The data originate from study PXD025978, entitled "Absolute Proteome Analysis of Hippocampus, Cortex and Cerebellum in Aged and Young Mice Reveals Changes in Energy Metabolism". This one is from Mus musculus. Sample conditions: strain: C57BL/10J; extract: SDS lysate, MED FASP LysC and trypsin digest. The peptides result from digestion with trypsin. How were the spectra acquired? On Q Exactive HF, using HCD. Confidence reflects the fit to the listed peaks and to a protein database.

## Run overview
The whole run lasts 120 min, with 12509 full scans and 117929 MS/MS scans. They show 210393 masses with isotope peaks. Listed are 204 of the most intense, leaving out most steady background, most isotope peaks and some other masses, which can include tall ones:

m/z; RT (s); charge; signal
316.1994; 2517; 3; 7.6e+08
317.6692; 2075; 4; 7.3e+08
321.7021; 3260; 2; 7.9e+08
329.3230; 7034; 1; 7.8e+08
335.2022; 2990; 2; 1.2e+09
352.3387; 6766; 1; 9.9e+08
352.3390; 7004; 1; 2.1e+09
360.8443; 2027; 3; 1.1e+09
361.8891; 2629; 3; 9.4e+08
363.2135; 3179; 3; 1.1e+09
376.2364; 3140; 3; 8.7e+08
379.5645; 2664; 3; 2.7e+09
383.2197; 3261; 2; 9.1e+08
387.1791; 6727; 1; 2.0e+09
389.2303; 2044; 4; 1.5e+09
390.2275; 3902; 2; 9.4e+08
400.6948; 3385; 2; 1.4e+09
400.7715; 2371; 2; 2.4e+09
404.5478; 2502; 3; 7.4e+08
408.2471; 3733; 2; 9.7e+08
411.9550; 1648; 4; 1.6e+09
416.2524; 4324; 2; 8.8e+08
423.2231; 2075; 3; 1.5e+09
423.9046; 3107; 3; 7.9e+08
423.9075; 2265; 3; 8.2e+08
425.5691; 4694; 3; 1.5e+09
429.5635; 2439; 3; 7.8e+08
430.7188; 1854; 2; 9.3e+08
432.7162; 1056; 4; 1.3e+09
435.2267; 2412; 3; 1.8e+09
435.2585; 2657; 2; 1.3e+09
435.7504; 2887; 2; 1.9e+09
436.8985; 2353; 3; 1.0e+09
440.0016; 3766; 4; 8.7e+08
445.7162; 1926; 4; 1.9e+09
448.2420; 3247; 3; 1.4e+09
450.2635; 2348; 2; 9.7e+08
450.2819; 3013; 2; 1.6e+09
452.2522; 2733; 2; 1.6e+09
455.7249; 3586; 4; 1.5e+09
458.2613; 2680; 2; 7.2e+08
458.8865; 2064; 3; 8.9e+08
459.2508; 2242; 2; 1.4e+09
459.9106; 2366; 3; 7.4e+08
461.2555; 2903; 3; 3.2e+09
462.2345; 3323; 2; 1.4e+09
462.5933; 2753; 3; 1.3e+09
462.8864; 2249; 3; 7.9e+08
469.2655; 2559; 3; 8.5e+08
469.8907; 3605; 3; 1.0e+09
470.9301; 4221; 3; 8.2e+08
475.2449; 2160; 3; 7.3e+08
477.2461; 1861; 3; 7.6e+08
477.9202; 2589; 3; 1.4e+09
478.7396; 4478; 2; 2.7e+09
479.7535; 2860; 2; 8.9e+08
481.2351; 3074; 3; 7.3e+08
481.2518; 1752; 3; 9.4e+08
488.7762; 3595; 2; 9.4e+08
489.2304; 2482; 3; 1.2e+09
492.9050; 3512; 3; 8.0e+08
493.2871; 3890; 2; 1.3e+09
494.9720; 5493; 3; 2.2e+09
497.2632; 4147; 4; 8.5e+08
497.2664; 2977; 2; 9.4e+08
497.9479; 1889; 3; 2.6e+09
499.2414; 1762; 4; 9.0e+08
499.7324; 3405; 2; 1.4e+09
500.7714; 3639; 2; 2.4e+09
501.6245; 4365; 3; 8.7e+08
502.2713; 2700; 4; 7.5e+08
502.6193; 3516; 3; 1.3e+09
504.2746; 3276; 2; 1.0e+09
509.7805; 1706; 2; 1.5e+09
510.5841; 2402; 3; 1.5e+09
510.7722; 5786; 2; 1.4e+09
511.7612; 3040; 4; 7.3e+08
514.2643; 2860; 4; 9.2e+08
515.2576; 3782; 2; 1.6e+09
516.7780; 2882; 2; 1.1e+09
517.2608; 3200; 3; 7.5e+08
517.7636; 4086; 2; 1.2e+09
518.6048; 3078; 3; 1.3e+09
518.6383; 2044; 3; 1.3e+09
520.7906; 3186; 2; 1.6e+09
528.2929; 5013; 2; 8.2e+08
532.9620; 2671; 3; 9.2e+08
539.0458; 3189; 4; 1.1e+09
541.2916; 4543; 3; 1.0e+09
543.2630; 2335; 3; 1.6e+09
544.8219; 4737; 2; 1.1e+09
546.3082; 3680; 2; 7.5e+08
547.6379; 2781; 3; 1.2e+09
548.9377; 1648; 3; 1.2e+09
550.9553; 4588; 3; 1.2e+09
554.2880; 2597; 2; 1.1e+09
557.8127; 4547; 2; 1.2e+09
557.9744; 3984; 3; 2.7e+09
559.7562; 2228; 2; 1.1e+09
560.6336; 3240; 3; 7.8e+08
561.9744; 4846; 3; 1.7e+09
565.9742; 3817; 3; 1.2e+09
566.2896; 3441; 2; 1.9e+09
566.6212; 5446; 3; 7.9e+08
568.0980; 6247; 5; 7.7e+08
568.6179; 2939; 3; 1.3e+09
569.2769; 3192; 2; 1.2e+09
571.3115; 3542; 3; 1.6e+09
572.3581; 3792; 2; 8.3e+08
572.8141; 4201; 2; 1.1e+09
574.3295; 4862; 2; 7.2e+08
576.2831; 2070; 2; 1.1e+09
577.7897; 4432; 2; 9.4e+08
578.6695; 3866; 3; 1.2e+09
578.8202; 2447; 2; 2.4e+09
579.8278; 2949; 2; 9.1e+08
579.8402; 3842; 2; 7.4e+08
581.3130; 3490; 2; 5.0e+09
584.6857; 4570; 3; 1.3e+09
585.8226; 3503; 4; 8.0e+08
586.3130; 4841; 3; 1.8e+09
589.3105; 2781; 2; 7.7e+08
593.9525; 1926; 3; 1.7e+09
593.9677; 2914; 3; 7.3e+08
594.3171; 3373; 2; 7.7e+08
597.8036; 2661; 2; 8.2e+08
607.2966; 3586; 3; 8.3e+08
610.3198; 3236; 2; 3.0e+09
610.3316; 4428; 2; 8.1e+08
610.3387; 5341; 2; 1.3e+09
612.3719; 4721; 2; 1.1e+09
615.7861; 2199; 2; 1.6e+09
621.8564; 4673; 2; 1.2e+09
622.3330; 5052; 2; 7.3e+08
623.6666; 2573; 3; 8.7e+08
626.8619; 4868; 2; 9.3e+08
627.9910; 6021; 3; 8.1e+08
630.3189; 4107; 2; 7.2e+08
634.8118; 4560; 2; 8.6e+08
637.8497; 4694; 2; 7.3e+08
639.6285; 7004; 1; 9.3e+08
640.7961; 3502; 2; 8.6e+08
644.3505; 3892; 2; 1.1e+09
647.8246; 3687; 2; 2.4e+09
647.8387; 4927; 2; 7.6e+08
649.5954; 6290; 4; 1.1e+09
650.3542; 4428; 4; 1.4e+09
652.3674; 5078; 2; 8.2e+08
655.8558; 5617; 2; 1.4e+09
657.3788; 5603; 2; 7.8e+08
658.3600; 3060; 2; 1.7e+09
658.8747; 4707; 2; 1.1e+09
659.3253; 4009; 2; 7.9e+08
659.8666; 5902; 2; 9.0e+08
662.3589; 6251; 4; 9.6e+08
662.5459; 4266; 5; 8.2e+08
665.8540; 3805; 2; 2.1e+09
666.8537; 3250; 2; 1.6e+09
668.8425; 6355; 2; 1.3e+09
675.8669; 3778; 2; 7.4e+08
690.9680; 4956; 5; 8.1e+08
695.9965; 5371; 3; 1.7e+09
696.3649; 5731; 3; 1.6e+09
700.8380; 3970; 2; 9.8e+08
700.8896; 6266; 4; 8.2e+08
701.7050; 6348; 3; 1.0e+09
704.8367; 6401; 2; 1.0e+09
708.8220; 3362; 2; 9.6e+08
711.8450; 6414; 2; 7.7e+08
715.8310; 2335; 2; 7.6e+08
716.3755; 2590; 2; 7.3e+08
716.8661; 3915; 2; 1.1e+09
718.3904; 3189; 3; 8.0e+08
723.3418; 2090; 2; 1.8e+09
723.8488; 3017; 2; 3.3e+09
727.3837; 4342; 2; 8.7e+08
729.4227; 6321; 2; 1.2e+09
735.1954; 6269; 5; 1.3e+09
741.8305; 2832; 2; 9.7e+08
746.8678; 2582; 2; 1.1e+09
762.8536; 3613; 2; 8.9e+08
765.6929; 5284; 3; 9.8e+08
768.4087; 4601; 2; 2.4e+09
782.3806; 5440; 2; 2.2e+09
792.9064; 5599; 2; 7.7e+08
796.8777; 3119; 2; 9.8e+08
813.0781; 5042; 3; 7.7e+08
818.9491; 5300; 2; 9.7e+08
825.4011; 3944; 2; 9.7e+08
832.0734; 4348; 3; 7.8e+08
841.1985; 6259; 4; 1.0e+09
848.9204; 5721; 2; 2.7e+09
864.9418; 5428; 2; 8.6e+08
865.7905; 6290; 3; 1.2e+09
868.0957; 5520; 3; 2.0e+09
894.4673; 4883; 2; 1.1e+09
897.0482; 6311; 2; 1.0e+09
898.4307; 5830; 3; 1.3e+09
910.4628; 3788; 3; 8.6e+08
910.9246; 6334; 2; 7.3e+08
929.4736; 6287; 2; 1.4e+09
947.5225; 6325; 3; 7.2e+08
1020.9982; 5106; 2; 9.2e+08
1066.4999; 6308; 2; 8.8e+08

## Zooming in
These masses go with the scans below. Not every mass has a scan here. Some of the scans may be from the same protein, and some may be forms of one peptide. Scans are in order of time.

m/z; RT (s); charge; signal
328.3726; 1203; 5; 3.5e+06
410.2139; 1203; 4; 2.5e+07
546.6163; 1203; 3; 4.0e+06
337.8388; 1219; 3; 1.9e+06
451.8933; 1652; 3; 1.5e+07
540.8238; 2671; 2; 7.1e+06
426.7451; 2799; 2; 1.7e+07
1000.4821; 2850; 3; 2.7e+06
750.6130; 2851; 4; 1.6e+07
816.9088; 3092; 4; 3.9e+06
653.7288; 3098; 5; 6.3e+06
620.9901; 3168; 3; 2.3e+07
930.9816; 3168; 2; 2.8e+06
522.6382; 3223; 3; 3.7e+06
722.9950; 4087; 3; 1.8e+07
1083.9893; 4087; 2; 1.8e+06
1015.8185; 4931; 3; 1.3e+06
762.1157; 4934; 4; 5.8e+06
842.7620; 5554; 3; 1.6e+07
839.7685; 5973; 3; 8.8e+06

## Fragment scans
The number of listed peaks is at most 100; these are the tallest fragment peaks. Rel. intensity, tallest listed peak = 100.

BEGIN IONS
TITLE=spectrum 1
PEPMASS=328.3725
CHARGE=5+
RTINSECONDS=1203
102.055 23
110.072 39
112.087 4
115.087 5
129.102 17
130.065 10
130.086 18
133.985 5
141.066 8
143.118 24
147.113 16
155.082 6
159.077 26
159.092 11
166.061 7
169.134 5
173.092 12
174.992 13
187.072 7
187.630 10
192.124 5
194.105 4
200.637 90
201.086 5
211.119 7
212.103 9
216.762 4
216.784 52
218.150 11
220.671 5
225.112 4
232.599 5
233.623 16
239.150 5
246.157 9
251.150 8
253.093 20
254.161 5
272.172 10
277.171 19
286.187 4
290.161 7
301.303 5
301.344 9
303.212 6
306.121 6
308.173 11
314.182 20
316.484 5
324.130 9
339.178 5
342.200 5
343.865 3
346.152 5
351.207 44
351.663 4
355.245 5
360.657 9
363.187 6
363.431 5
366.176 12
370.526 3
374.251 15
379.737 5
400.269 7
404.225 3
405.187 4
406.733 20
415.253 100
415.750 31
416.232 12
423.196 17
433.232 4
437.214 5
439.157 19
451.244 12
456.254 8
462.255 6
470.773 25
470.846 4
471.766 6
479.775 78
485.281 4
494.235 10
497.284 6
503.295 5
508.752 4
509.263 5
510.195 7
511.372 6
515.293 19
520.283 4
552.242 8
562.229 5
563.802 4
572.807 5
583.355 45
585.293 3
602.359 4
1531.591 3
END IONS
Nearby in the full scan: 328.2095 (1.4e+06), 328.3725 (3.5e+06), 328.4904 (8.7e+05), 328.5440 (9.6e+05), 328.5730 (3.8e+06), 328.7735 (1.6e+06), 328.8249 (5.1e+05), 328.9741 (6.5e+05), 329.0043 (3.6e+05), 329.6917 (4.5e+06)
Identified fragments: {"imm(E)": 102.055, "imm(H)": 110.072, "imm(R-NH3)": 112.087, "y1-H2O": 129.102, "y1-NH3": 130.086, "a2": 143.118, "y1": 147.113, "y3^2": 187.630, "b4^2": 212.103, "y7^3": 277.171, "y2-NH3": 286.187, "b3-H2O": 290.161, "y2": 303.212, "b3": 308.173, "int. HDA": 324.130, "y9^3": 343.865, "int. IHD": 366.176, "y3": 374.251, "y6^2": 379.737, "b4-H2O": 405.187, "y7^2": 415.253, "b4": 423.196, "int. IHDA": 437.214, "int. HDAD": 439.157, "int. EARV": 456.254, "y8-H2O^2": 470.773, "y8^2": 479.775, "y4-H2O": 485.281, "b5": 494.235, "y4": 503.295, "y9^2": 515.293, "y10-H2O^2": 563.802, "y10^2": 572.807, "y5": 602.359}
Suggested sequence: GIHDADAEARVEARK (0.99)
From: CLIP-associating protein 2 (Clasp2, Q8BRT1)

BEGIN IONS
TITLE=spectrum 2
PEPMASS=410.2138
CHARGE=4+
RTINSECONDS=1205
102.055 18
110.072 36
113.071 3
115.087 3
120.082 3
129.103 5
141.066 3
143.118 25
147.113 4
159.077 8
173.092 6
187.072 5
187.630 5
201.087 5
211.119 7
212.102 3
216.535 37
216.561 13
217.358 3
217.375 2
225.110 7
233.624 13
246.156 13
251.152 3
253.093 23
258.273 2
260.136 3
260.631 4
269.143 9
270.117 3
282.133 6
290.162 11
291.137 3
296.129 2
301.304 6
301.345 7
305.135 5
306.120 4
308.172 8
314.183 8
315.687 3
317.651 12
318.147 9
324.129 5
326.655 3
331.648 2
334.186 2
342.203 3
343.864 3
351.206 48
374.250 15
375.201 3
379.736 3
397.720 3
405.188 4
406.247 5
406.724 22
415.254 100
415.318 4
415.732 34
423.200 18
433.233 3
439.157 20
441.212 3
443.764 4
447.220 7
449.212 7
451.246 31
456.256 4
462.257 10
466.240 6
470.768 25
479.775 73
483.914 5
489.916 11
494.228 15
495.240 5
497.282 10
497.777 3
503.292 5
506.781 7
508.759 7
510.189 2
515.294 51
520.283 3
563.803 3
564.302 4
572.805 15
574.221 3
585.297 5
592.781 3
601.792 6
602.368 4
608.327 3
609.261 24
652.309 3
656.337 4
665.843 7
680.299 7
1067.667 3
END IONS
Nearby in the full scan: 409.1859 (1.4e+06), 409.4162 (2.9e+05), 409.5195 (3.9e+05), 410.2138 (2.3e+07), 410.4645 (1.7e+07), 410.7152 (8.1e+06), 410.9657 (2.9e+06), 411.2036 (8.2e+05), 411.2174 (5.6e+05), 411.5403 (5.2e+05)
The same neutral mass as scan 1, in a different charge state and at about the same time. The peaks in common include that scan's y4, y5, y6^2, y7^2, y8^2, y9^2, y9^3 and y10^2.
Identified fragments: {"imm(E)": 102.055, "imm(H)": 110.072, "y1-H2O": 129.103, "a2": 143.118, "y1": 147.113, "int. DA-CO": 159.077, "int. AE-CO": 173.092, "int. DA": 187.072, "y3^2": 187.630, "int. AE": 201.087, "b4^2": 212.102, "int. IH": 251.152, "int. HD": 253.093, "b3-H2O": 290.162, "b6-H2O^2": 296.129, "b6^2": 305.135, "b3": 308.172, "int. HDA": 324.129, "b7-H2O^2": 331.648, "y9^3": 343.864, "y3": 374.250, "y6^2": 379.736, "b4-H2O": 405.188, "y7-H2O^2": 406.247, "y7^2": 415.254, "b4": 423.200, "int. HDAD": 439.157, "int. EARV": 456.256, "y8-H2O^2": 470.768, "y8^2": 479.775, "y13^3": 489.916, "y4": 503.292, "y9-NH3^2": 506.781, "y9^2": 515.294, "y10-H2O^2": 563.803, "y10-NH3^2": 564.302, "y10^2": 572.805, "y5": 602.368, "y11^2": 608.327, "b6": 609.261, "a7": 652.309, "y12^2": 665.843, "b7": 680.299}
Suggested sequence: GIHDADAEARVEARK (0.99)
From: CLIP-associating protein 2 (Clasp2, Q8BRT1)

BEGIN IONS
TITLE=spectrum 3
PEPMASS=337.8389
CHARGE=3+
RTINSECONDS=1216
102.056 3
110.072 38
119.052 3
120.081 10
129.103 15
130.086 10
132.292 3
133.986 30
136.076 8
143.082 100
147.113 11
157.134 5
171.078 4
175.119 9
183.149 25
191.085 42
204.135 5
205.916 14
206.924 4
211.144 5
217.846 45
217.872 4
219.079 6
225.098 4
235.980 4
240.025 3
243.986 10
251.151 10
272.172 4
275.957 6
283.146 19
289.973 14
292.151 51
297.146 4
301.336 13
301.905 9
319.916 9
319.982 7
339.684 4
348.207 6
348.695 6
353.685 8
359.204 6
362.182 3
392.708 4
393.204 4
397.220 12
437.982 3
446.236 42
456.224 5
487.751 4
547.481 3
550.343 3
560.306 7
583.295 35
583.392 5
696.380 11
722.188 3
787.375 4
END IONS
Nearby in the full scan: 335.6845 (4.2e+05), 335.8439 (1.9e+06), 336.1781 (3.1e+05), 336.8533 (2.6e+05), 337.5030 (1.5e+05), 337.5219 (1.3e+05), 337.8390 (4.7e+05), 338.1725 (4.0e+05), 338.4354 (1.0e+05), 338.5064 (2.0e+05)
Identified fragments: {"imm(H)": 110.072, "y1": 175.119, "a2": 191.085, "b2": 219.079, "y2": 272.172, "y5-H2O^2": 283.146, "y5^2": 292.151, "y6^2": 348.695, "y3": 359.204, "y7^2": 397.220, "y4": 446.236, "y5": 583.295, "y6": 696.380}
Suggested sequence: SMPLHSSPR (0.99)
From: CLIP-associating protein 2 (Clasp2, Q8BRT1)

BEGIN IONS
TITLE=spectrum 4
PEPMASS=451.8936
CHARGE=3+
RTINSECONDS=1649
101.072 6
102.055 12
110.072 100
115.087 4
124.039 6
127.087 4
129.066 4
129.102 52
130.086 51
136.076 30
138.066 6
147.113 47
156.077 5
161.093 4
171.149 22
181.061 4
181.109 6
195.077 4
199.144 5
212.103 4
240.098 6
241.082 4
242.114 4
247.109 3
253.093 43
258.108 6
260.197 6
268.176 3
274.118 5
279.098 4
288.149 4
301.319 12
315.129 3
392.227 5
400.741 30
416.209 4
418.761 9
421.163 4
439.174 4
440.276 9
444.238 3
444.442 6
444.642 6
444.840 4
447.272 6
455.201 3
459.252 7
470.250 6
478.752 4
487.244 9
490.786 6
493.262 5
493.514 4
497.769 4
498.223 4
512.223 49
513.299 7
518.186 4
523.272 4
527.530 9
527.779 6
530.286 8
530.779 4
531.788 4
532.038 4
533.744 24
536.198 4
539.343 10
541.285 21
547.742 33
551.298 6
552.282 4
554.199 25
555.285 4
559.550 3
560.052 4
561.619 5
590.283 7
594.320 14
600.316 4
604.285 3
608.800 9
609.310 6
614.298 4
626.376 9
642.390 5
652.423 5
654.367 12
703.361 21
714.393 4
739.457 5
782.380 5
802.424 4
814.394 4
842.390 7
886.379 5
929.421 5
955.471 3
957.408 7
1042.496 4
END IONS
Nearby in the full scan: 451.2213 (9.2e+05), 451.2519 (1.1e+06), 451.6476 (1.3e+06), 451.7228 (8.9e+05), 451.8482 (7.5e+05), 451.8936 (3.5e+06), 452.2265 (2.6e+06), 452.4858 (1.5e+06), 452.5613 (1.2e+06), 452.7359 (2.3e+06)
Identified fragments: {"imm(Q)": 101.072, "imm(H)": 110.072, "y1-H2O": 129.102, "y1-NH3": 130.086, "y1": 147.113, "b2": 253.093, "y2": 260.197, "y7-NH3^2": 392.227, "y7^2": 400.741, "b3-H2O": 421.163, "b3": 439.174, "b7^2": 455.201, "int. QRAN": 470.250, "b8^2": 512.223, "b9^2": 547.742, "y9^2": 551.298, "b4": 554.199, "b10^2": 604.285}
Suggested sequence: HDWDQRANALK (0.99)
From: CLIP-associating protein 2 (Clasp2, Q8BRT1)

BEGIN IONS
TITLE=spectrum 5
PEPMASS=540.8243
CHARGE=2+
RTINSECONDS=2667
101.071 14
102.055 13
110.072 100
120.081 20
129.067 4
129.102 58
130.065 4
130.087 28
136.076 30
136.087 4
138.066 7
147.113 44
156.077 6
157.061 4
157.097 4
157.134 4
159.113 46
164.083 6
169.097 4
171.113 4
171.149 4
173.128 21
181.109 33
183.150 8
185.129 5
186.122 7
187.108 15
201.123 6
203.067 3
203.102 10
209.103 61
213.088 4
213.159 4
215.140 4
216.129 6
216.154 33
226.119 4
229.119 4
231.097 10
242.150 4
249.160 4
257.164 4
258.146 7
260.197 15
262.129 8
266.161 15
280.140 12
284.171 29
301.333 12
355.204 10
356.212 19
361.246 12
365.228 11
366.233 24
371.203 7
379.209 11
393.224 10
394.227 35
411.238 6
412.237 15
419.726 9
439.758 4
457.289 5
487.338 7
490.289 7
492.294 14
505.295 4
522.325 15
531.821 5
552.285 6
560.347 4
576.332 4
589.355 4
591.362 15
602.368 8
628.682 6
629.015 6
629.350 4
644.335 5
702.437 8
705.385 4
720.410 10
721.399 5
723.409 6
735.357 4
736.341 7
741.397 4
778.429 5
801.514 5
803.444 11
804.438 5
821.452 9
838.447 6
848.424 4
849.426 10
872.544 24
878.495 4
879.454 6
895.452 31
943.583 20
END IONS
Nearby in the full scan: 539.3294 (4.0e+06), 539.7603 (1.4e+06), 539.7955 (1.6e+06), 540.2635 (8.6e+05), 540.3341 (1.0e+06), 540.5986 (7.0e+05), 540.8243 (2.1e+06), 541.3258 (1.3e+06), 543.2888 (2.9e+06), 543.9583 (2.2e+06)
Identified fragments: {"imm(E)": 102.055, "imm(H)": 110.072, "y1-H2O": 129.102, "y1-NH3": 130.087, "y1": 147.113, "a2": 181.109, "b2": 209.103, "int. AAV": 242.150, "y2": 260.197, "b3-H2O": 262.129, "b3": 280.140, "y3": 361.246, "b4": 379.209, "y4": 490.289, "b5": 492.294, "parent-H2O^2": 531.821, "y5": 589.355, "b6": 591.362, "y6": 702.437, "b7": 720.410, "y7": 801.514, "b8-H2O": 803.444, "b8": 821.452, "y8": 872.544, "y9": 943.583}
Suggested sequence: HAAVLVETIK (0.99)
From: CLIP-associating protein 2 (Clasp2, Q8BRT1)

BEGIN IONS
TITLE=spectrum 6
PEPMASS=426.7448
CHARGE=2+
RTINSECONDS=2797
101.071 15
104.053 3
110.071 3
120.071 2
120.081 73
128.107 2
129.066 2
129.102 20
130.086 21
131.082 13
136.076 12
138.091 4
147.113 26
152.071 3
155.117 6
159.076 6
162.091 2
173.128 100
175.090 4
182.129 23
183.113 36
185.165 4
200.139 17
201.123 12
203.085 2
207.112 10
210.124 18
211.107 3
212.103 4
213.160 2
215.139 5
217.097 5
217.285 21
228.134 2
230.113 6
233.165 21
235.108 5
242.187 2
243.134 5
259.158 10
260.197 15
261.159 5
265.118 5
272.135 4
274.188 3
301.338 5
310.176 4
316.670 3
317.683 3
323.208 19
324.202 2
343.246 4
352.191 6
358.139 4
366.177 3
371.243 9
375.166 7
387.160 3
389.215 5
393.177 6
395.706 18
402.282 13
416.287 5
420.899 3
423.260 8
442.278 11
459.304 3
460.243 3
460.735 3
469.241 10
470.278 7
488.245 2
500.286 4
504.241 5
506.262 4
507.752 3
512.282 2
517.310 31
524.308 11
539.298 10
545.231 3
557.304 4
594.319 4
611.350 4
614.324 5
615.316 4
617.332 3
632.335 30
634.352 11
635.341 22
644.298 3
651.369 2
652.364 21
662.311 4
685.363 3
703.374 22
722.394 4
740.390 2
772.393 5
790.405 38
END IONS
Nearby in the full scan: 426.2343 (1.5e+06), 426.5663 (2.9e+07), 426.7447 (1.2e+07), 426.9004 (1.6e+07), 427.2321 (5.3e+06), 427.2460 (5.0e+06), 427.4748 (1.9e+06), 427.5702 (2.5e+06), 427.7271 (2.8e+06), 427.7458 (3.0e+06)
Identified fragments: {"imm(Q)": 101.071, "y1-H2O": 129.102, "y1-NH3": 130.086, "imm(Y)": 136.076, "y1": 147.113, "a2": 173.128, "b2-H2O": 183.113, "b2": 201.123, "y2-H2O": 242.187, "y2": 260.197, "y5-H2O^2": 317.683, "int. QTY-H2O": 375.166, "int. QTY": 393.177, "y3": 423.260, "int. LQTY": 506.262, "y4": 524.308, "y5-H2O": 634.352, "y5-NH3": 635.341, "y5": 652.364}
Suggested sequence: SLQTYLK (0.98)
From: CLIP-associating protein 2 (Clasp2, Q8BRT1)

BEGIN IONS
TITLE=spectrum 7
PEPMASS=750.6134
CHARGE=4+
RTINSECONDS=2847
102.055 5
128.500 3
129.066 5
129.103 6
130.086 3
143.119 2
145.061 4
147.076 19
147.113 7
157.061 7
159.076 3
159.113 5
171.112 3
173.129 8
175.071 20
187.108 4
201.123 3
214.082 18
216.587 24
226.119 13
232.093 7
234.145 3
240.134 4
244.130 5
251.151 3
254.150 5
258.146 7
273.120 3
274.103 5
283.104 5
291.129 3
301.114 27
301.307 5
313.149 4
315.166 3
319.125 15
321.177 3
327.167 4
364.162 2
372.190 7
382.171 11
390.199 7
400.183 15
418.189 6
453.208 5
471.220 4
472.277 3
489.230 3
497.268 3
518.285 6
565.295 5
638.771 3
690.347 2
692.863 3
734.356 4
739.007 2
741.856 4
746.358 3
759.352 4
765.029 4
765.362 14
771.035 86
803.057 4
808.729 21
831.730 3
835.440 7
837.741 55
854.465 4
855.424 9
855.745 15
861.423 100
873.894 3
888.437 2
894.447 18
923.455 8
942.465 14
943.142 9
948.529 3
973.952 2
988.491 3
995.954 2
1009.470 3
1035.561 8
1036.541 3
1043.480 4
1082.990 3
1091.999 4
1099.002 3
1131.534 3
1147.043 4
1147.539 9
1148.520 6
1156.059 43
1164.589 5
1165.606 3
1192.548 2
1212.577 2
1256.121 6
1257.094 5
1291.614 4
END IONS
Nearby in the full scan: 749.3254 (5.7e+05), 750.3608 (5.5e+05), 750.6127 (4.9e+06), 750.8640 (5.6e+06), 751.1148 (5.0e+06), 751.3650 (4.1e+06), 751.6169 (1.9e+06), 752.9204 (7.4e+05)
Identified fragments: {"imm(E)": 102.055, "y1-H2O": 129.103, "y1-NH3": 130.086, "int. VA-CO": 143.119, "int. SG": 145.061, "a2": 147.076, "y1": 147.113, "b2-H2O": 157.061, "int. AS": 159.076, "int. SV-CO": 159.113, "int. VA": 171.112, "int. SL-CO": 173.129, "b2": 175.071, "int. SV": 187.108, "int. SL": 201.123, "b3-H2O": 214.082, "int. PQ": 226.119, "b3": 232.093, "y2": 234.145, "int. SVA-H2O": 240.134, "int. GSV": 244.130, "int. SVA": 258.146, "a4": 291.129, "b4-H2O": 301.114, "int. PQS": 313.149, "int. SLN": 315.166, "b4": 319.125, "y3": 321.177, "a5": 390.199, "b5-H2O": 400.183, "b5": 418.189, "b6-H2O": 471.220, "b6": 489.230, "y9^2": 518.285, "y5": 565.295, "y12^2": 690.347, "parent-NH3^4": 746.358, "y21^3": 771.035, "y22^3": 808.729, "y7": 835.440, "y23^3": 837.741, "y16-H2O^2": 855.424, "y24^3": 861.423, "y25^3": 894.447, "y26^3": 923.455, "y17^2": 942.465, "y8": 948.529, "b20-H2O^2": 973.952, "y9": 1035.561, "y19^2": 1043.480, "b22^2": 1082.990, "y20-NH3^2": 1099.002, "y21-H2O^2": 1147.043, "y21-NH3^2": 1147.539, "y21^2": 1156.059, "y10": 1164.589, "y22^2": 1212.577, "y23^2": 1256.121, "y24^2": 1291.614}
Suggested sequence: SSGSVASLPQSDRSSSSSQESLNRPFSSK (0.99)
From: CLIP-associating protein 2 (Clasp2, Q8BRT1)

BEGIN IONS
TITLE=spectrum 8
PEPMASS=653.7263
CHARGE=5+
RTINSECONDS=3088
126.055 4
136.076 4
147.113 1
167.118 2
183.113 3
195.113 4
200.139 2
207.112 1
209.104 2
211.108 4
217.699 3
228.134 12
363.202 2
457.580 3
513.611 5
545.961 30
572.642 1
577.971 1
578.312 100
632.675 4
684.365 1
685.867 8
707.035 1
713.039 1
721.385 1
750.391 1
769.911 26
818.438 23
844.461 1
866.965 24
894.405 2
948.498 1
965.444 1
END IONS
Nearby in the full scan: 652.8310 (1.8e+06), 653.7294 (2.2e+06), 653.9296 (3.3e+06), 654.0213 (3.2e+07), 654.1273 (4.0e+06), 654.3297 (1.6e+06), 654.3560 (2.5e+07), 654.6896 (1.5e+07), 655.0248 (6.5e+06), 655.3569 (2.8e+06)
Identified fragments: {"imm(Y)": 136.076, "y1": 147.113, "b2": 209.104, "b20^3": 632.675, "b23^3": 713.039, "y8": 894.405, "b20^2": 948.498, "y9": 965.444}
Suggested sequence: AHHAAGQAVRSGRLGAGALNPGSYASLEDTSDK (0.60)
From: CLIP-associating protein 2 (Clasp2, Q8BRT1), if the peptide is right

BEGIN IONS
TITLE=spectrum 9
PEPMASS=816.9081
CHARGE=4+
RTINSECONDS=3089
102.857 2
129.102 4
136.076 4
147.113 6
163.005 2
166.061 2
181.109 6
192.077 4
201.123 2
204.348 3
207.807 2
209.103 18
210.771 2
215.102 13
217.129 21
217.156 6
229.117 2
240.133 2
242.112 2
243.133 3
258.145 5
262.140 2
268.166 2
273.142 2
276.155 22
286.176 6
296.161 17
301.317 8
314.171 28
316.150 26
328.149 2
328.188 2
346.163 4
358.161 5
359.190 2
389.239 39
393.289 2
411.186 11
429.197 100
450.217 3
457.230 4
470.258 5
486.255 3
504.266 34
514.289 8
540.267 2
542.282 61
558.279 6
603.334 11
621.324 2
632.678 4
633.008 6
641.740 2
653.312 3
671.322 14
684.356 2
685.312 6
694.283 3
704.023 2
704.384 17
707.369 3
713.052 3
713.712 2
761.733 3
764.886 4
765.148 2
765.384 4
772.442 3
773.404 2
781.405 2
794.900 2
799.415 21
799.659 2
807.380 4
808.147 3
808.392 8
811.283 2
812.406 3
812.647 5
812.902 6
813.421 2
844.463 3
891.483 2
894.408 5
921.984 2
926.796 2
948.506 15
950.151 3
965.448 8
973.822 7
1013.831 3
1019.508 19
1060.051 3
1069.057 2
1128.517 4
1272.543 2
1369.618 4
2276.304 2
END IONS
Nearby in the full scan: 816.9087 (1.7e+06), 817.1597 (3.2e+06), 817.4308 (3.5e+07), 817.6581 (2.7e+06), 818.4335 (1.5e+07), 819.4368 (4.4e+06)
Identified fragments: {"y1-H2O": 129.102, "imm(Y)": 136.076, "y1": 147.113, "a2": 181.109, "b2": 209.103, "int. PGS": 242.112, "y2": 262.140, "b3-H2O": 328.149, "b3": 346.163, "int. LED": 358.161, "y4": 450.217, "b20^3": 632.678, "b20^3 M+1": 633.008, "y13^2": 685.312, "y6": 694.283, "b23^3": 713.052, "y31^4": 764.886, "b17^2": 799.415, "y7": 807.380, "parent-H2O^4": 812.406, "parent-NH3^4": 812.647, "parent-NH3^4 M+1": 812.902, "b19^2": 891.483, "y8": 894.408, "b20^2": 948.506, "y29^3": 950.151, "y9": 965.448, "y30^3": 973.822, "y31^3": 1019.508, "b23-H2O^2": 1060.051, "b23^2": 1069.057, "y10": 1128.517, "y12": 1272.543, "y13": 1369.618}
Suggested sequence: AHHAAGQAVRSGRLGAGALNPGSYASLEDTSDK (0.90)
From: CLIP-associating protein 2 (Clasp2, Q8BRT1)

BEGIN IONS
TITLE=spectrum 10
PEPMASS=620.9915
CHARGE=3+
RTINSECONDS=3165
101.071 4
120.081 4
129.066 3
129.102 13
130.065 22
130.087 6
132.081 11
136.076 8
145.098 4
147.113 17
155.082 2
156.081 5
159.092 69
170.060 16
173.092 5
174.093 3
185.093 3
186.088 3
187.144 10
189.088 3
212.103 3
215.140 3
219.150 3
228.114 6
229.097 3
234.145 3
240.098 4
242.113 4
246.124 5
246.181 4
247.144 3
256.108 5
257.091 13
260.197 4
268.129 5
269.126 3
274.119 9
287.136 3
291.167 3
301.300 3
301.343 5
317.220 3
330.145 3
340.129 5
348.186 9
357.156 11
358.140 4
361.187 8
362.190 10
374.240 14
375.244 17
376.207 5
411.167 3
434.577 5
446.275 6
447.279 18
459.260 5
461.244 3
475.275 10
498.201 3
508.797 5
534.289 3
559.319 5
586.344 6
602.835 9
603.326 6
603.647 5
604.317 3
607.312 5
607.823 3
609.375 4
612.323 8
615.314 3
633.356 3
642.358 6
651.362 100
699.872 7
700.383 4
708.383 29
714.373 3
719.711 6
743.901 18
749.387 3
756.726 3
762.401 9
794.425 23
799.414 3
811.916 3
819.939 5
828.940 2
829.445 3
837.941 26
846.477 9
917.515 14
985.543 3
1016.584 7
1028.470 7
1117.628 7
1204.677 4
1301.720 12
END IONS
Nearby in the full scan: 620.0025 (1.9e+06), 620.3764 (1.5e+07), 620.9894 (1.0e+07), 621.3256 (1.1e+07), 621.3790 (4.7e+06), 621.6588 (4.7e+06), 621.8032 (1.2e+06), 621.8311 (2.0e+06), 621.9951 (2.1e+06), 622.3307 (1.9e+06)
Identified fragments: {"int. AG-CO": 101.071, "int. AG": 129.066, "y1-H2O": 129.102, "y1-NH3": 130.087, "int. TA-CO": 145.098, "y1": 147.113, "int. TA-H2O": 155.082, "imm(W)": 159.092, "int. TA": 173.092, "int. PS": 185.093, "int. AN": 186.088, "int. ST": 189.088, "int. NP": 212.103, "y2": 234.145, "a2": 246.124, "b2-H2O": 256.108, "int. TAN-H2O": 269.126, "b2": 274.119, "int. TAN": 287.136, "y3": 291.167, "y4": 348.186, "b3-H2O": 357.156, "y10^2": 459.260, "y11^2": 508.797, "y6": 534.289, "y12^2": 559.319, "y13^2": 602.835, "parent-NH3^3": 615.314, "y7": 633.356, "y14-H2O^2": 642.358, "y14^2": 651.362, "y15-NH3^2": 699.872, "y15^2": 708.383, "y16^2": 743.901, "y17^2": 794.425, "y18-H2O^2": 828.940, "y9-NH3": 829.445, "y18^2": 837.941, "y9": 846.477, "y10": 917.515, "y11": 1016.584, "y12": 1117.628, "y14": 1301.720}
Suggested sequence: WSTANPSTVAGRVSVGGSK (0.99)
From: CLIP-associating protein 2 (Clasp2, Q8BRT1)

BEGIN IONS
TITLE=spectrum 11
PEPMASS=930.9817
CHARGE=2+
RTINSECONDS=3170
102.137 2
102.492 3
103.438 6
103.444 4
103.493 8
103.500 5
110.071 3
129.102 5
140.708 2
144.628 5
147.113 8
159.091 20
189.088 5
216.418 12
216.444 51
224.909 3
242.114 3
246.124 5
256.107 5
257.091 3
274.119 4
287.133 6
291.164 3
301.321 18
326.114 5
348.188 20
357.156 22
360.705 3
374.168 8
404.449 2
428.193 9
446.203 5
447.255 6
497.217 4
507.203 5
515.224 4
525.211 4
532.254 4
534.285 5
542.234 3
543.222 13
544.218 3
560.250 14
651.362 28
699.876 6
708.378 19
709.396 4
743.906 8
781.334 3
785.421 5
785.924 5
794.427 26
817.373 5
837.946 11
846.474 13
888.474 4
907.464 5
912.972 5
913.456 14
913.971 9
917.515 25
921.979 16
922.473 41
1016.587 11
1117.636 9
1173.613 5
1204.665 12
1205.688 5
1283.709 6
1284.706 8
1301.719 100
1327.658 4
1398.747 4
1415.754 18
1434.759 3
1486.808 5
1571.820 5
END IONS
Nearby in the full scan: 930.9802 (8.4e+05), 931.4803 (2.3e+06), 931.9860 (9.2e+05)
The same neutral mass as scan 10, at another charge and at about the same time. Recurring here: scan 10's y11, y12, y14, y14^2, y15^2, y16^2, y17^2 and y18^2.
Identified fragments: {"y1-H2O": 129.102, "y1": 147.113, "imm(W)": 159.091, "int. ST": 189.088, "a2": 246.124, "b2-H2O": 256.107, "b2": 274.119, "int. TAN": 287.133, "y3": 291.164, "y4": 348.188, "b3-H2O": 357.156, "int. STAN": 374.168, "b4-H2O": 428.193, "b4": 446.203, "y5": 447.255, "a5": 532.254, "y6": 534.285, "b5-H2O": 542.234, "b5-NH3": 543.222, "b5": 560.250, "y14^2": 651.362, "y15-NH3^2": 699.876, "y15^2": 708.378, "y16^2": 743.906, "y17-H2O^2": 785.421, "y17-NH3^2": 785.924, "y17^2": 794.427, "y18^2": 837.946, "y9": 846.474, "y10": 917.515, "parent-H2O^2": 921.979, "parent-NH3^2": 922.473, "y11": 1016.587, "y12": 1117.636, "y13": 1204.665, "y14-H2O": 1283.709, "y14-NH3": 1284.706, "y14": 1301.719, "b13": 1327.658, "y15-NH3": 1398.747, "y15": 1415.754, "y16": 1486.808}
Suggested sequence: WSTANPSTVAGRVSVGGSK (0.99)
From: CLIP-associating protein 2 (Clasp2, Q8BRT1)

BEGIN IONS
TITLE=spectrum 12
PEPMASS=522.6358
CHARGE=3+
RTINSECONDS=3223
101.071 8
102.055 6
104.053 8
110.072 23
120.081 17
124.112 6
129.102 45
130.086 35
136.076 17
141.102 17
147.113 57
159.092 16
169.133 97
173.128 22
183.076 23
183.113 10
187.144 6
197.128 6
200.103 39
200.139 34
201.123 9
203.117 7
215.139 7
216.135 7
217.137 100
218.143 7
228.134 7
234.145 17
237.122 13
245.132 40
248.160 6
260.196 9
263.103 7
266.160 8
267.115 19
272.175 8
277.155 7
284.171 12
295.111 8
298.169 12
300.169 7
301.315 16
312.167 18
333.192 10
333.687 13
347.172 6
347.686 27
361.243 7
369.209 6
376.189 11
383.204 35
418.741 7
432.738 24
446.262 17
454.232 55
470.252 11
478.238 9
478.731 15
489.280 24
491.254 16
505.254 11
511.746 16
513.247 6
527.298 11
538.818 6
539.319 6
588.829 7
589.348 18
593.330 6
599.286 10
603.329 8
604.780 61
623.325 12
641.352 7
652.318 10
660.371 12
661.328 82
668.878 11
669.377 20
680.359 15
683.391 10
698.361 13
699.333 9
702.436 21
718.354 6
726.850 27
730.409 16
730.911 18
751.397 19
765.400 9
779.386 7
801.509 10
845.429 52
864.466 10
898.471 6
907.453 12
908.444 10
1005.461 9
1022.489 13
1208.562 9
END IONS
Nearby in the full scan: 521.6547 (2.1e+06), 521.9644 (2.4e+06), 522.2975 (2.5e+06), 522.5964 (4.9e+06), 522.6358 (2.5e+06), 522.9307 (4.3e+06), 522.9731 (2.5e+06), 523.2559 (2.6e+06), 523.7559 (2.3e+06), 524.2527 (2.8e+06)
Against scan 5, the neutral mass is about 485.25 Da heavier. The peaks in common include scan 5's y1, y2, y3, y5, y6 and y7. Moved by the same mass: that scan's b3 to 765.400 (b7 here), b4 to 864.466 (b8 here).
Identified fragments: {"imm(E)": 102.055, "imm(H)": 110.072, "y1-H2O": 129.102, "y1-NH3": 130.086, "y1": 147.113, "a2": 173.128, "b2-H2O": 183.113, "b2": 201.123, "y2": 260.196, "b5^2": 312.167, "b6^2": 347.686, "y3": 361.243, "b7^2": 383.204, "b8^2": 432.738, "b9^2": 489.280, "b10^2": 538.818, "b10^2 M+1": 539.319, "y5": 589.348, "b11^2": 603.329, "b5": 623.325, "y12^2": 683.391, "y6": 702.436, "b7": 765.400, "y7": 801.509, "b8": 864.466}
Suggested sequence: SLERHAAVLVETIK (0.99)
From: CLIP-associating protein 2 (Clasp2, Q8BRT1)

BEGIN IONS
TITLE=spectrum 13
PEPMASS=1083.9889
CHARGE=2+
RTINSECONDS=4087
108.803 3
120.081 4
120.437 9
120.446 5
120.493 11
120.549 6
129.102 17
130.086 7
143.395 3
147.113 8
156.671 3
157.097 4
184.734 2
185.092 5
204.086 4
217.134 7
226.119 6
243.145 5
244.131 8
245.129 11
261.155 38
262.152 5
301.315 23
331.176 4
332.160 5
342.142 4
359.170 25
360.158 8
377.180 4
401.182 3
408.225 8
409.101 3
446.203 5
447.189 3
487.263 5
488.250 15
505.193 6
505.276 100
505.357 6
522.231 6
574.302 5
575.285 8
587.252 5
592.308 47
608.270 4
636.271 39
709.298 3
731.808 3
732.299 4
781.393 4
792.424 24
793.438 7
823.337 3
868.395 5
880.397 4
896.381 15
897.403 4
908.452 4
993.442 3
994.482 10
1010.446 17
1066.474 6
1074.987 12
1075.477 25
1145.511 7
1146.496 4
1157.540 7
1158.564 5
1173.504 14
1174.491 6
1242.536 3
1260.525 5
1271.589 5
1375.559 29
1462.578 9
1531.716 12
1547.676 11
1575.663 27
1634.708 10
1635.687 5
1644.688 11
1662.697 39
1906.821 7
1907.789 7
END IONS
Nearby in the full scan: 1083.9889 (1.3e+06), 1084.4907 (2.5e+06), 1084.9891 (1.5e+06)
Identified fragments: {"imm(F)": 120.081, "y1-H2O": 129.102, "y1-NH3": 130.086, "y1": 147.113, "int. SP-CO": 157.097, "int. SP": 185.092, "int. PF-CO": 217.134, "y2-H2O": 243.145, "y2-NH3": 244.131, "int. PF": 245.129, "y2": 261.155, "a3": 331.176, "int. SPF": 332.160, "b3-NH3": 342.142, "b3": 359.170, "y3": 408.225, "int. SPFN": 446.203, "y4-H2O": 487.263, "y4-NH3": 488.250, "y4": 505.276, "b4": 522.231, "y5-H2O": 574.302, "y5-NH3": 575.285, "b9^2": 587.252, "y5": 592.308, "b5": 636.271, "b12^2": 731.808, "y7": 792.424, "b14-NH3^2": 823.337, "a7": 868.395, "b15^2": 880.397, "b7": 896.381, "y9": 994.482, "b8": 1010.446, "parent-H2O^2": 1074.987, "parent-NH3^2": 1075.477, "y10": 1157.540, "b9": 1173.504, "b10-H2O": 1242.536, "b10": 1260.525, "y11": 1271.589, "b11": 1375.559, "b12": 1462.578, "y13": 1531.716, "a13": 1547.676, "b13": 1575.663, "a14": 1634.708, "b14-H2O": 1644.688, "b14": 1662.697, "b16": 1906.821}
Suggested sequence: SRDYNPYNYSDSISPFNK (0.99)
From: CLIP-associating protein 2 (Clasp2, Q8BRT1)

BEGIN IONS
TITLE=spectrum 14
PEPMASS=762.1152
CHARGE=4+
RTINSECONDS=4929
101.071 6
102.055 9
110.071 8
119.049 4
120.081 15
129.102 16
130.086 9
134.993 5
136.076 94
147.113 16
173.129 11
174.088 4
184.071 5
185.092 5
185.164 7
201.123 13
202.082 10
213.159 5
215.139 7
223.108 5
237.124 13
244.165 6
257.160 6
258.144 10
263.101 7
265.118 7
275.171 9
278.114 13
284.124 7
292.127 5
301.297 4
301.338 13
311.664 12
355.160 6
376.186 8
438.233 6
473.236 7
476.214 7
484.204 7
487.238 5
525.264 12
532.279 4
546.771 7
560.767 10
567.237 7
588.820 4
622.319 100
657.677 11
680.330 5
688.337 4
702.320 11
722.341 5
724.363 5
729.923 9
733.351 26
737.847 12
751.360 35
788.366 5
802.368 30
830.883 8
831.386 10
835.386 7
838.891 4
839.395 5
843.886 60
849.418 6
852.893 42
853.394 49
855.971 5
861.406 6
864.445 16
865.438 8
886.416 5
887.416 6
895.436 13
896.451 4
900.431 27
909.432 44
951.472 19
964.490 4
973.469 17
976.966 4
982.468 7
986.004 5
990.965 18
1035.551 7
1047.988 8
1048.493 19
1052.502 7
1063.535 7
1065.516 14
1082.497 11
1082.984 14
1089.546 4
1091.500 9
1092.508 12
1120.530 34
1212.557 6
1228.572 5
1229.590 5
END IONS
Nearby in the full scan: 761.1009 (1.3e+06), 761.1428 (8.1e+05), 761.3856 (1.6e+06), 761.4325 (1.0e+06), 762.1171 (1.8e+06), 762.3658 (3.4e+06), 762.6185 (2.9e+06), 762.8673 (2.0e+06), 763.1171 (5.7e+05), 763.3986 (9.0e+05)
Identified fragments: {"imm(Q)": 101.071, "imm(E)": 102.055, "imm(H)": 110.071, "imm(F)": 120.081, "y1-H2O": 129.102, "y1-NH3": 130.086, "imm(Y)": 136.076, "y1": 147.113, "int. SL-CO": 173.129, "int. NS-CO": 174.088, "int. NS-H2O": 184.071, "int. PS": 185.092, "int. SL": 201.123, "int. NS": 202.082, "int. TL": 215.139, "a2": 237.124, "y2-H2O": 257.160, "y2-NH3": 258.144, "b2": 265.118, "y2": 275.171, "int. YN": 278.114, "int. PGE": 284.124, "int. YQ": 292.127, "y5^2": 311.664, "int. PGEA": 355.160, "y6^2": 376.186, "y3": 438.233, "int. PSYQ": 476.214, "int. PGEAE": 484.204, "b8^2": 487.238, "y4": 525.264, "b9^2": 560.767, "y5": 622.319, "b12^2": 702.320, "y6-H2O": 733.351, "b13^2": 737.847, "y6": 751.360, "b14^2": 802.368, "b15-H2O^2": 843.886, "b15^2": 852.893, "b15^2 M+1": 853.394, "y7": 864.445, "y15^2": 886.416, "b16-H2O^2": 900.431, "b16^2": 909.432, "y8": 951.472, "b8": 973.469, "b17^2": 990.965, "b18^2": 1047.988, "y9-NH3": 1048.493, "y9": 1065.516, "b19-H2O^2": 1082.497, "b19-NH3^2": 1082.984, "b19^2": 1091.500, "b9": 1120.530, "b21^2": 1212.557, "y10": 1228.572}
Suggested sequence: TYMGLRNHFPGEAETLYNSLEPSYQK (0.99)
From: CLIP-associating protein 2 (Clasp2, Q8BRT1)

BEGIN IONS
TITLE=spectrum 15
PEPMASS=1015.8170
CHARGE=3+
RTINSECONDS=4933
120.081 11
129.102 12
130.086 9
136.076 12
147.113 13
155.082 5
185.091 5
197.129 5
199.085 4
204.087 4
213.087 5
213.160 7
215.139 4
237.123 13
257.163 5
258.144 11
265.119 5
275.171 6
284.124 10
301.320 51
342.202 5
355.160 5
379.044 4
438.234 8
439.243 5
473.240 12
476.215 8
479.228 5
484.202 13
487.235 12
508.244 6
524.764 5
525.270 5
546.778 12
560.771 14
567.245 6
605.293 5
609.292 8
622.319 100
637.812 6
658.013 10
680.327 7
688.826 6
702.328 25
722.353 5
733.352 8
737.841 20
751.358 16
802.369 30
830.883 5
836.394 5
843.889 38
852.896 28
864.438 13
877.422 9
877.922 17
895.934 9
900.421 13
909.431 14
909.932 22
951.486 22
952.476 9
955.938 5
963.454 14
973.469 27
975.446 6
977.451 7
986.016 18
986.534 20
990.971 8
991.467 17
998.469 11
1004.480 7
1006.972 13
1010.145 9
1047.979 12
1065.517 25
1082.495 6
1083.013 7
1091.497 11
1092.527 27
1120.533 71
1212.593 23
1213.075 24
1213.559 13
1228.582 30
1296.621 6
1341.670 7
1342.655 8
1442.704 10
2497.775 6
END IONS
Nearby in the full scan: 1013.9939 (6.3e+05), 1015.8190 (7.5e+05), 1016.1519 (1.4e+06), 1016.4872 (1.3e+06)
Same neutral mass as scan 14, at another charge and at about the same time. Shared peaks include that scan's y3, y4, y5, y6, y7, y8, y9 and y10.
Identified fragments: {"imm(F)": 120.081, "y1-H2O": 129.102, "y1-NH3": 130.086, "imm(Y)": 136.076, "y1": 147.113, "int. PG": 155.082, "int. PS": 185.091, "int. TL-H2O": 197.129, "int. TL": 215.139, "a2": 237.123, "y2-NH3": 258.144, "b2": 265.119, "y2": 275.171, "int. PGE": 284.124, "int. PGEA": 355.160, "y3": 438.234, "int. PSYQ": 476.215, "int. PGEAE": 484.202, "b8^2": 487.235, "y4-NH3": 508.244, "y4": 525.270, "b9^2": 560.771, "y5-NH3": 605.293, "b10^2": 609.292, "y5": 622.319, "b11^2": 637.812, "b12^2": 702.328, "b6": 722.353, "y6-H2O": 733.352, "b13^2": 737.841, "y6": 751.358, "b14^2": 802.369, "b7": 836.394, "b15-H2O^2": 843.889, "b15^2": 852.896, "y7": 864.438, "y15-H2O^2": 877.422, "y15-NH3^2": 877.922, "b16-H2O^2": 900.421, "b16^2": 909.431, "b16^2 M+1": 909.932, "y8": 951.486, "y17^2": 963.454, "b8": 973.469, "b17^2": 990.971, "b17^2 M+1": 991.467, "parent-NH3^3": 1010.145, "b18^2": 1047.979, "y9": 1065.517, "b19-H2O^2": 1082.495, "b19^2": 1091.497, "b9": 1120.533, "y10": 1228.582, "y11": 1341.670, "y12": 1442.704}
Suggested sequence: TYMGLRNHFPGEAETLYNSLEPSYQK (0.99)
From: CLIP-associating protein 2 (Clasp2, Q8BRT1)

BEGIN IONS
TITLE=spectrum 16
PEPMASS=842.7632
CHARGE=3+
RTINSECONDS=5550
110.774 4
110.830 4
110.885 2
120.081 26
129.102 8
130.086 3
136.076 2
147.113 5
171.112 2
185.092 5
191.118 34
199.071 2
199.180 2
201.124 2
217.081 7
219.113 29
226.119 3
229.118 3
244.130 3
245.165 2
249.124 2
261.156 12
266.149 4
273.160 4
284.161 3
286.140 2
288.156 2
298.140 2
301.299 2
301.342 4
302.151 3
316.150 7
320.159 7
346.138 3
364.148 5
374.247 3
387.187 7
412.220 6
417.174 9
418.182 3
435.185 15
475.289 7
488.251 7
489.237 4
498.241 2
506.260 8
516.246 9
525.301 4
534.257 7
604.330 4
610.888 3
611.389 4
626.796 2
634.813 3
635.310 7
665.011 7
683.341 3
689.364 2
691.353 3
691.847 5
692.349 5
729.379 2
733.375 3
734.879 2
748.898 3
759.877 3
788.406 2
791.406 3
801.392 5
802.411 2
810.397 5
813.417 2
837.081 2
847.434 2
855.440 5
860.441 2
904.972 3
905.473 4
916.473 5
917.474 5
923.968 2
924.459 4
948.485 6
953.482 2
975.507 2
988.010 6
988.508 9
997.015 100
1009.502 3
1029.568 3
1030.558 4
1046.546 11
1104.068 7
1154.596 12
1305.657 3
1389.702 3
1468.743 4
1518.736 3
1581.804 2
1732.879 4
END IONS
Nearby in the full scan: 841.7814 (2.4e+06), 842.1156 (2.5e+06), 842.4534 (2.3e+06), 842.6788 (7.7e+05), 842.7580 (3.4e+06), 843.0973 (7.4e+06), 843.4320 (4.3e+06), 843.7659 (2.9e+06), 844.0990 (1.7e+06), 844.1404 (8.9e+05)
Identified fragments: {"imm(F)": 120.081, "y1-H2O": 129.102, "y1-NH3": 130.086, "imm(Y)": 136.076, "y1": 147.113, "int. PS": 185.092, "a2": 191.118, "int. TD-H2O": 199.071, "int. TD": 217.081, "b2": 219.113, "y2-NH3": 244.130, "int. FT": 249.124, "y2": 261.156, "int. VPS-H2O": 266.149, "int. VPS": 284.161, "int. TDV-H2O": 298.140, "b3-H2O": 302.151, "int. TDV": 316.150, "b3": 320.159, "int. FTD-H2O": 346.138, "int. FTD": 364.148, "y3": 374.247, "int. PSVQ": 412.220, "b4-H2O": 417.174, "b4": 435.185, "y4": 475.289, "y8^2": 488.251, "a5": 506.260, "b5-H2O": 516.246, "int. PSVQI": 525.301, "b5": 534.257, "y5": 604.330, "y6": 733.375, "y12^2": 734.879, "y13^2": 791.406, "parent-NH3^3": 837.081, "y14^2": 855.440, "y15^2": 904.972, "y15^2 M+1": 905.473, "y16^2": 948.485, "b17-NH3^2": 953.482, "y8": 975.507, "y17-H2O^2": 988.010, "y17-NH3^2": 988.508, "y17^2": 997.015, "y18^2": 1046.546, "y19^2": 1104.068, "y20^2": 1154.596, "y11": 1305.657, "y12": 1468.743, "y13": 1581.804}
Suggested sequence: AFTDVPSVQIYSSRELEETLNK (0.99)
From: CLIP-associating protein 2 (Clasp2, Q8BRT1)

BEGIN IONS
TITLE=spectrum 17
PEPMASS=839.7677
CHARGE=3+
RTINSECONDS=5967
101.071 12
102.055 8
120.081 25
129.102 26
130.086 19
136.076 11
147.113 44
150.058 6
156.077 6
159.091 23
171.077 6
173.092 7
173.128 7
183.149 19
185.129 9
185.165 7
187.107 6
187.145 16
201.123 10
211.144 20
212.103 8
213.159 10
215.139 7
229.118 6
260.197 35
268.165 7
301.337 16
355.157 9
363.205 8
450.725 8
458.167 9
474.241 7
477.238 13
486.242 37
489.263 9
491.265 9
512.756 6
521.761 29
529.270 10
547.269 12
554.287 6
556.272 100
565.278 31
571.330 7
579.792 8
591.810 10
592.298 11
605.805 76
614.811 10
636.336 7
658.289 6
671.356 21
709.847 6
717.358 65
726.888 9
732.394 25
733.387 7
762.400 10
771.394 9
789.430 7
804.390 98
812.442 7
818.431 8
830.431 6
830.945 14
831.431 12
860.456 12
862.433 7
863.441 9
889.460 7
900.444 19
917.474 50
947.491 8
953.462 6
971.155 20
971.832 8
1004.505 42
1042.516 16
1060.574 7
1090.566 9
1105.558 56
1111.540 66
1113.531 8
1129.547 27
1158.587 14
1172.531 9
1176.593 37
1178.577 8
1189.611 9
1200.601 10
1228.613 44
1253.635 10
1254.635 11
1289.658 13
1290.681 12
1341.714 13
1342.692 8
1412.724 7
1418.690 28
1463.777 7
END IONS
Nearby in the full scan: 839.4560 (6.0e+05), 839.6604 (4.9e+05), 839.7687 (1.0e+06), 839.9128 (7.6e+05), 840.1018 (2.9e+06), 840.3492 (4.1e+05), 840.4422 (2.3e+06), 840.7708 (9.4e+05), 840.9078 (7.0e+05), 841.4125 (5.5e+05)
Identified fragments: {"imm(Q)": 101.071, "a1": 102.055, "y1-H2O": 129.102, "y1-NH3": 130.086, "y1": 147.113, "int. AT": 173.092, "int. LA": 185.129, "int. VL-CO": 185.165, "int. SV": 187.107, "a2": 201.123, "int. VL": 213.159, "b2": 229.118, "y2": 260.197, "y3": 363.205, "b8^2": 450.725, "int. PEQC": 458.167, "y4-NH3": 474.241, "b9-H2O^2": 477.238, "b9^2": 486.242, "y4": 491.265, "b10-H2O^2": 512.756, "b10^2": 521.761, "b5-NH3": 554.287, "b11-H2O^2": 556.272, "b11^2": 565.278, "y11-H2O^2": 579.792, "b12-H2O^2": 605.805, "b12^2": 614.811, "y12-H2O^2": 636.336, "b13^2": 671.356, "y6": 717.358, "b7": 771.394, "y7": 804.390, "b8": 900.444, "y8": 917.474, "b9-H2O": 953.462, "y9": 1004.505, "b10": 1042.516, "y10": 1105.558, "b11-H2O": 1111.540, "b11": 1129.547, "y11-H2O": 1158.587, "y11": 1176.593, "b12": 1228.613, "b13": 1341.714, "b14": 1412.724}
Suggested sequence: EVVRSAEEAASVLATSISPEQCIK (0.99)
From: CLIP-associating protein 2 (Clasp2, Q8BRT1)

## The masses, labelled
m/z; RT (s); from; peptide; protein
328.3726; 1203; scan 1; GIHDADAEARVEARK; Clasp2
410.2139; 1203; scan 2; GIHDADAEARVEARK; Clasp2
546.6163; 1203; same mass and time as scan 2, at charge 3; GIHDADAEARVEARK; Clasp2
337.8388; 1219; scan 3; SMPLHSSPR; Clasp2
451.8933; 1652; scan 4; HDWDQRANALK; Clasp2
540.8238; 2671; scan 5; HAAVLVETIK; Clasp2
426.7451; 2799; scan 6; SLQTYLK; Clasp2
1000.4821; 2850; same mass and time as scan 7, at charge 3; SSGSVASLPQSDRSSSSSQESLNRPFSSK; Clasp2
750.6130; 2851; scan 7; SSGSVASLPQSDRSSSSSQESLNRPFSSK; Clasp2
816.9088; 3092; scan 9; AHHAAGQAVRSGRLGAGALNPGSYASLEDTSDK; Clasp2
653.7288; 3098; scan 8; AHHAAGQAVRSGRLGAGALNPGSYASLEDTSDK (uncertain); Clasp2, if the peptide is right
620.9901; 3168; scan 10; WSTANPSTVAGRVSVGGSK; Clasp2
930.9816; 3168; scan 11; WSTANPSTVAGRVSVGGSK; Clasp2
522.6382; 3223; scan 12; SLERHAAVLVETIK; Clasp2
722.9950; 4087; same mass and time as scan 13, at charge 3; SRDYNPYNYSDSISPFNK; Clasp2
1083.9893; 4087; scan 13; SRDYNPYNYSDSISPFNK; Clasp2
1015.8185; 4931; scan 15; TYMGLRNHFPGEAETLYNSLEPSYQK; Clasp2
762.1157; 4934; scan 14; TYMGLRNHFPGEAETLYNSLEPSYQK; Clasp2
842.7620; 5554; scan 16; AFTDVPSVQIYSSRELEETLNK; Clasp2
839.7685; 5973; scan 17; EVVRSAEEAASVLATSISPEQCIK; Clasp2

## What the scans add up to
- Scans 1, 2, 3, 4, 5, 6, 7, 9, 10, 11, 12, 13, 14, 15, 16 and 17: 13 peptides of CLIP-associating protein 2 (Clasp2, Q8BRT1). These scans cover residues 79-100, 110-120, 253-266, 268-363, 388-420, 999-1025 and 1150-1173 of its 1286 residues. Scan 8 may belong here too.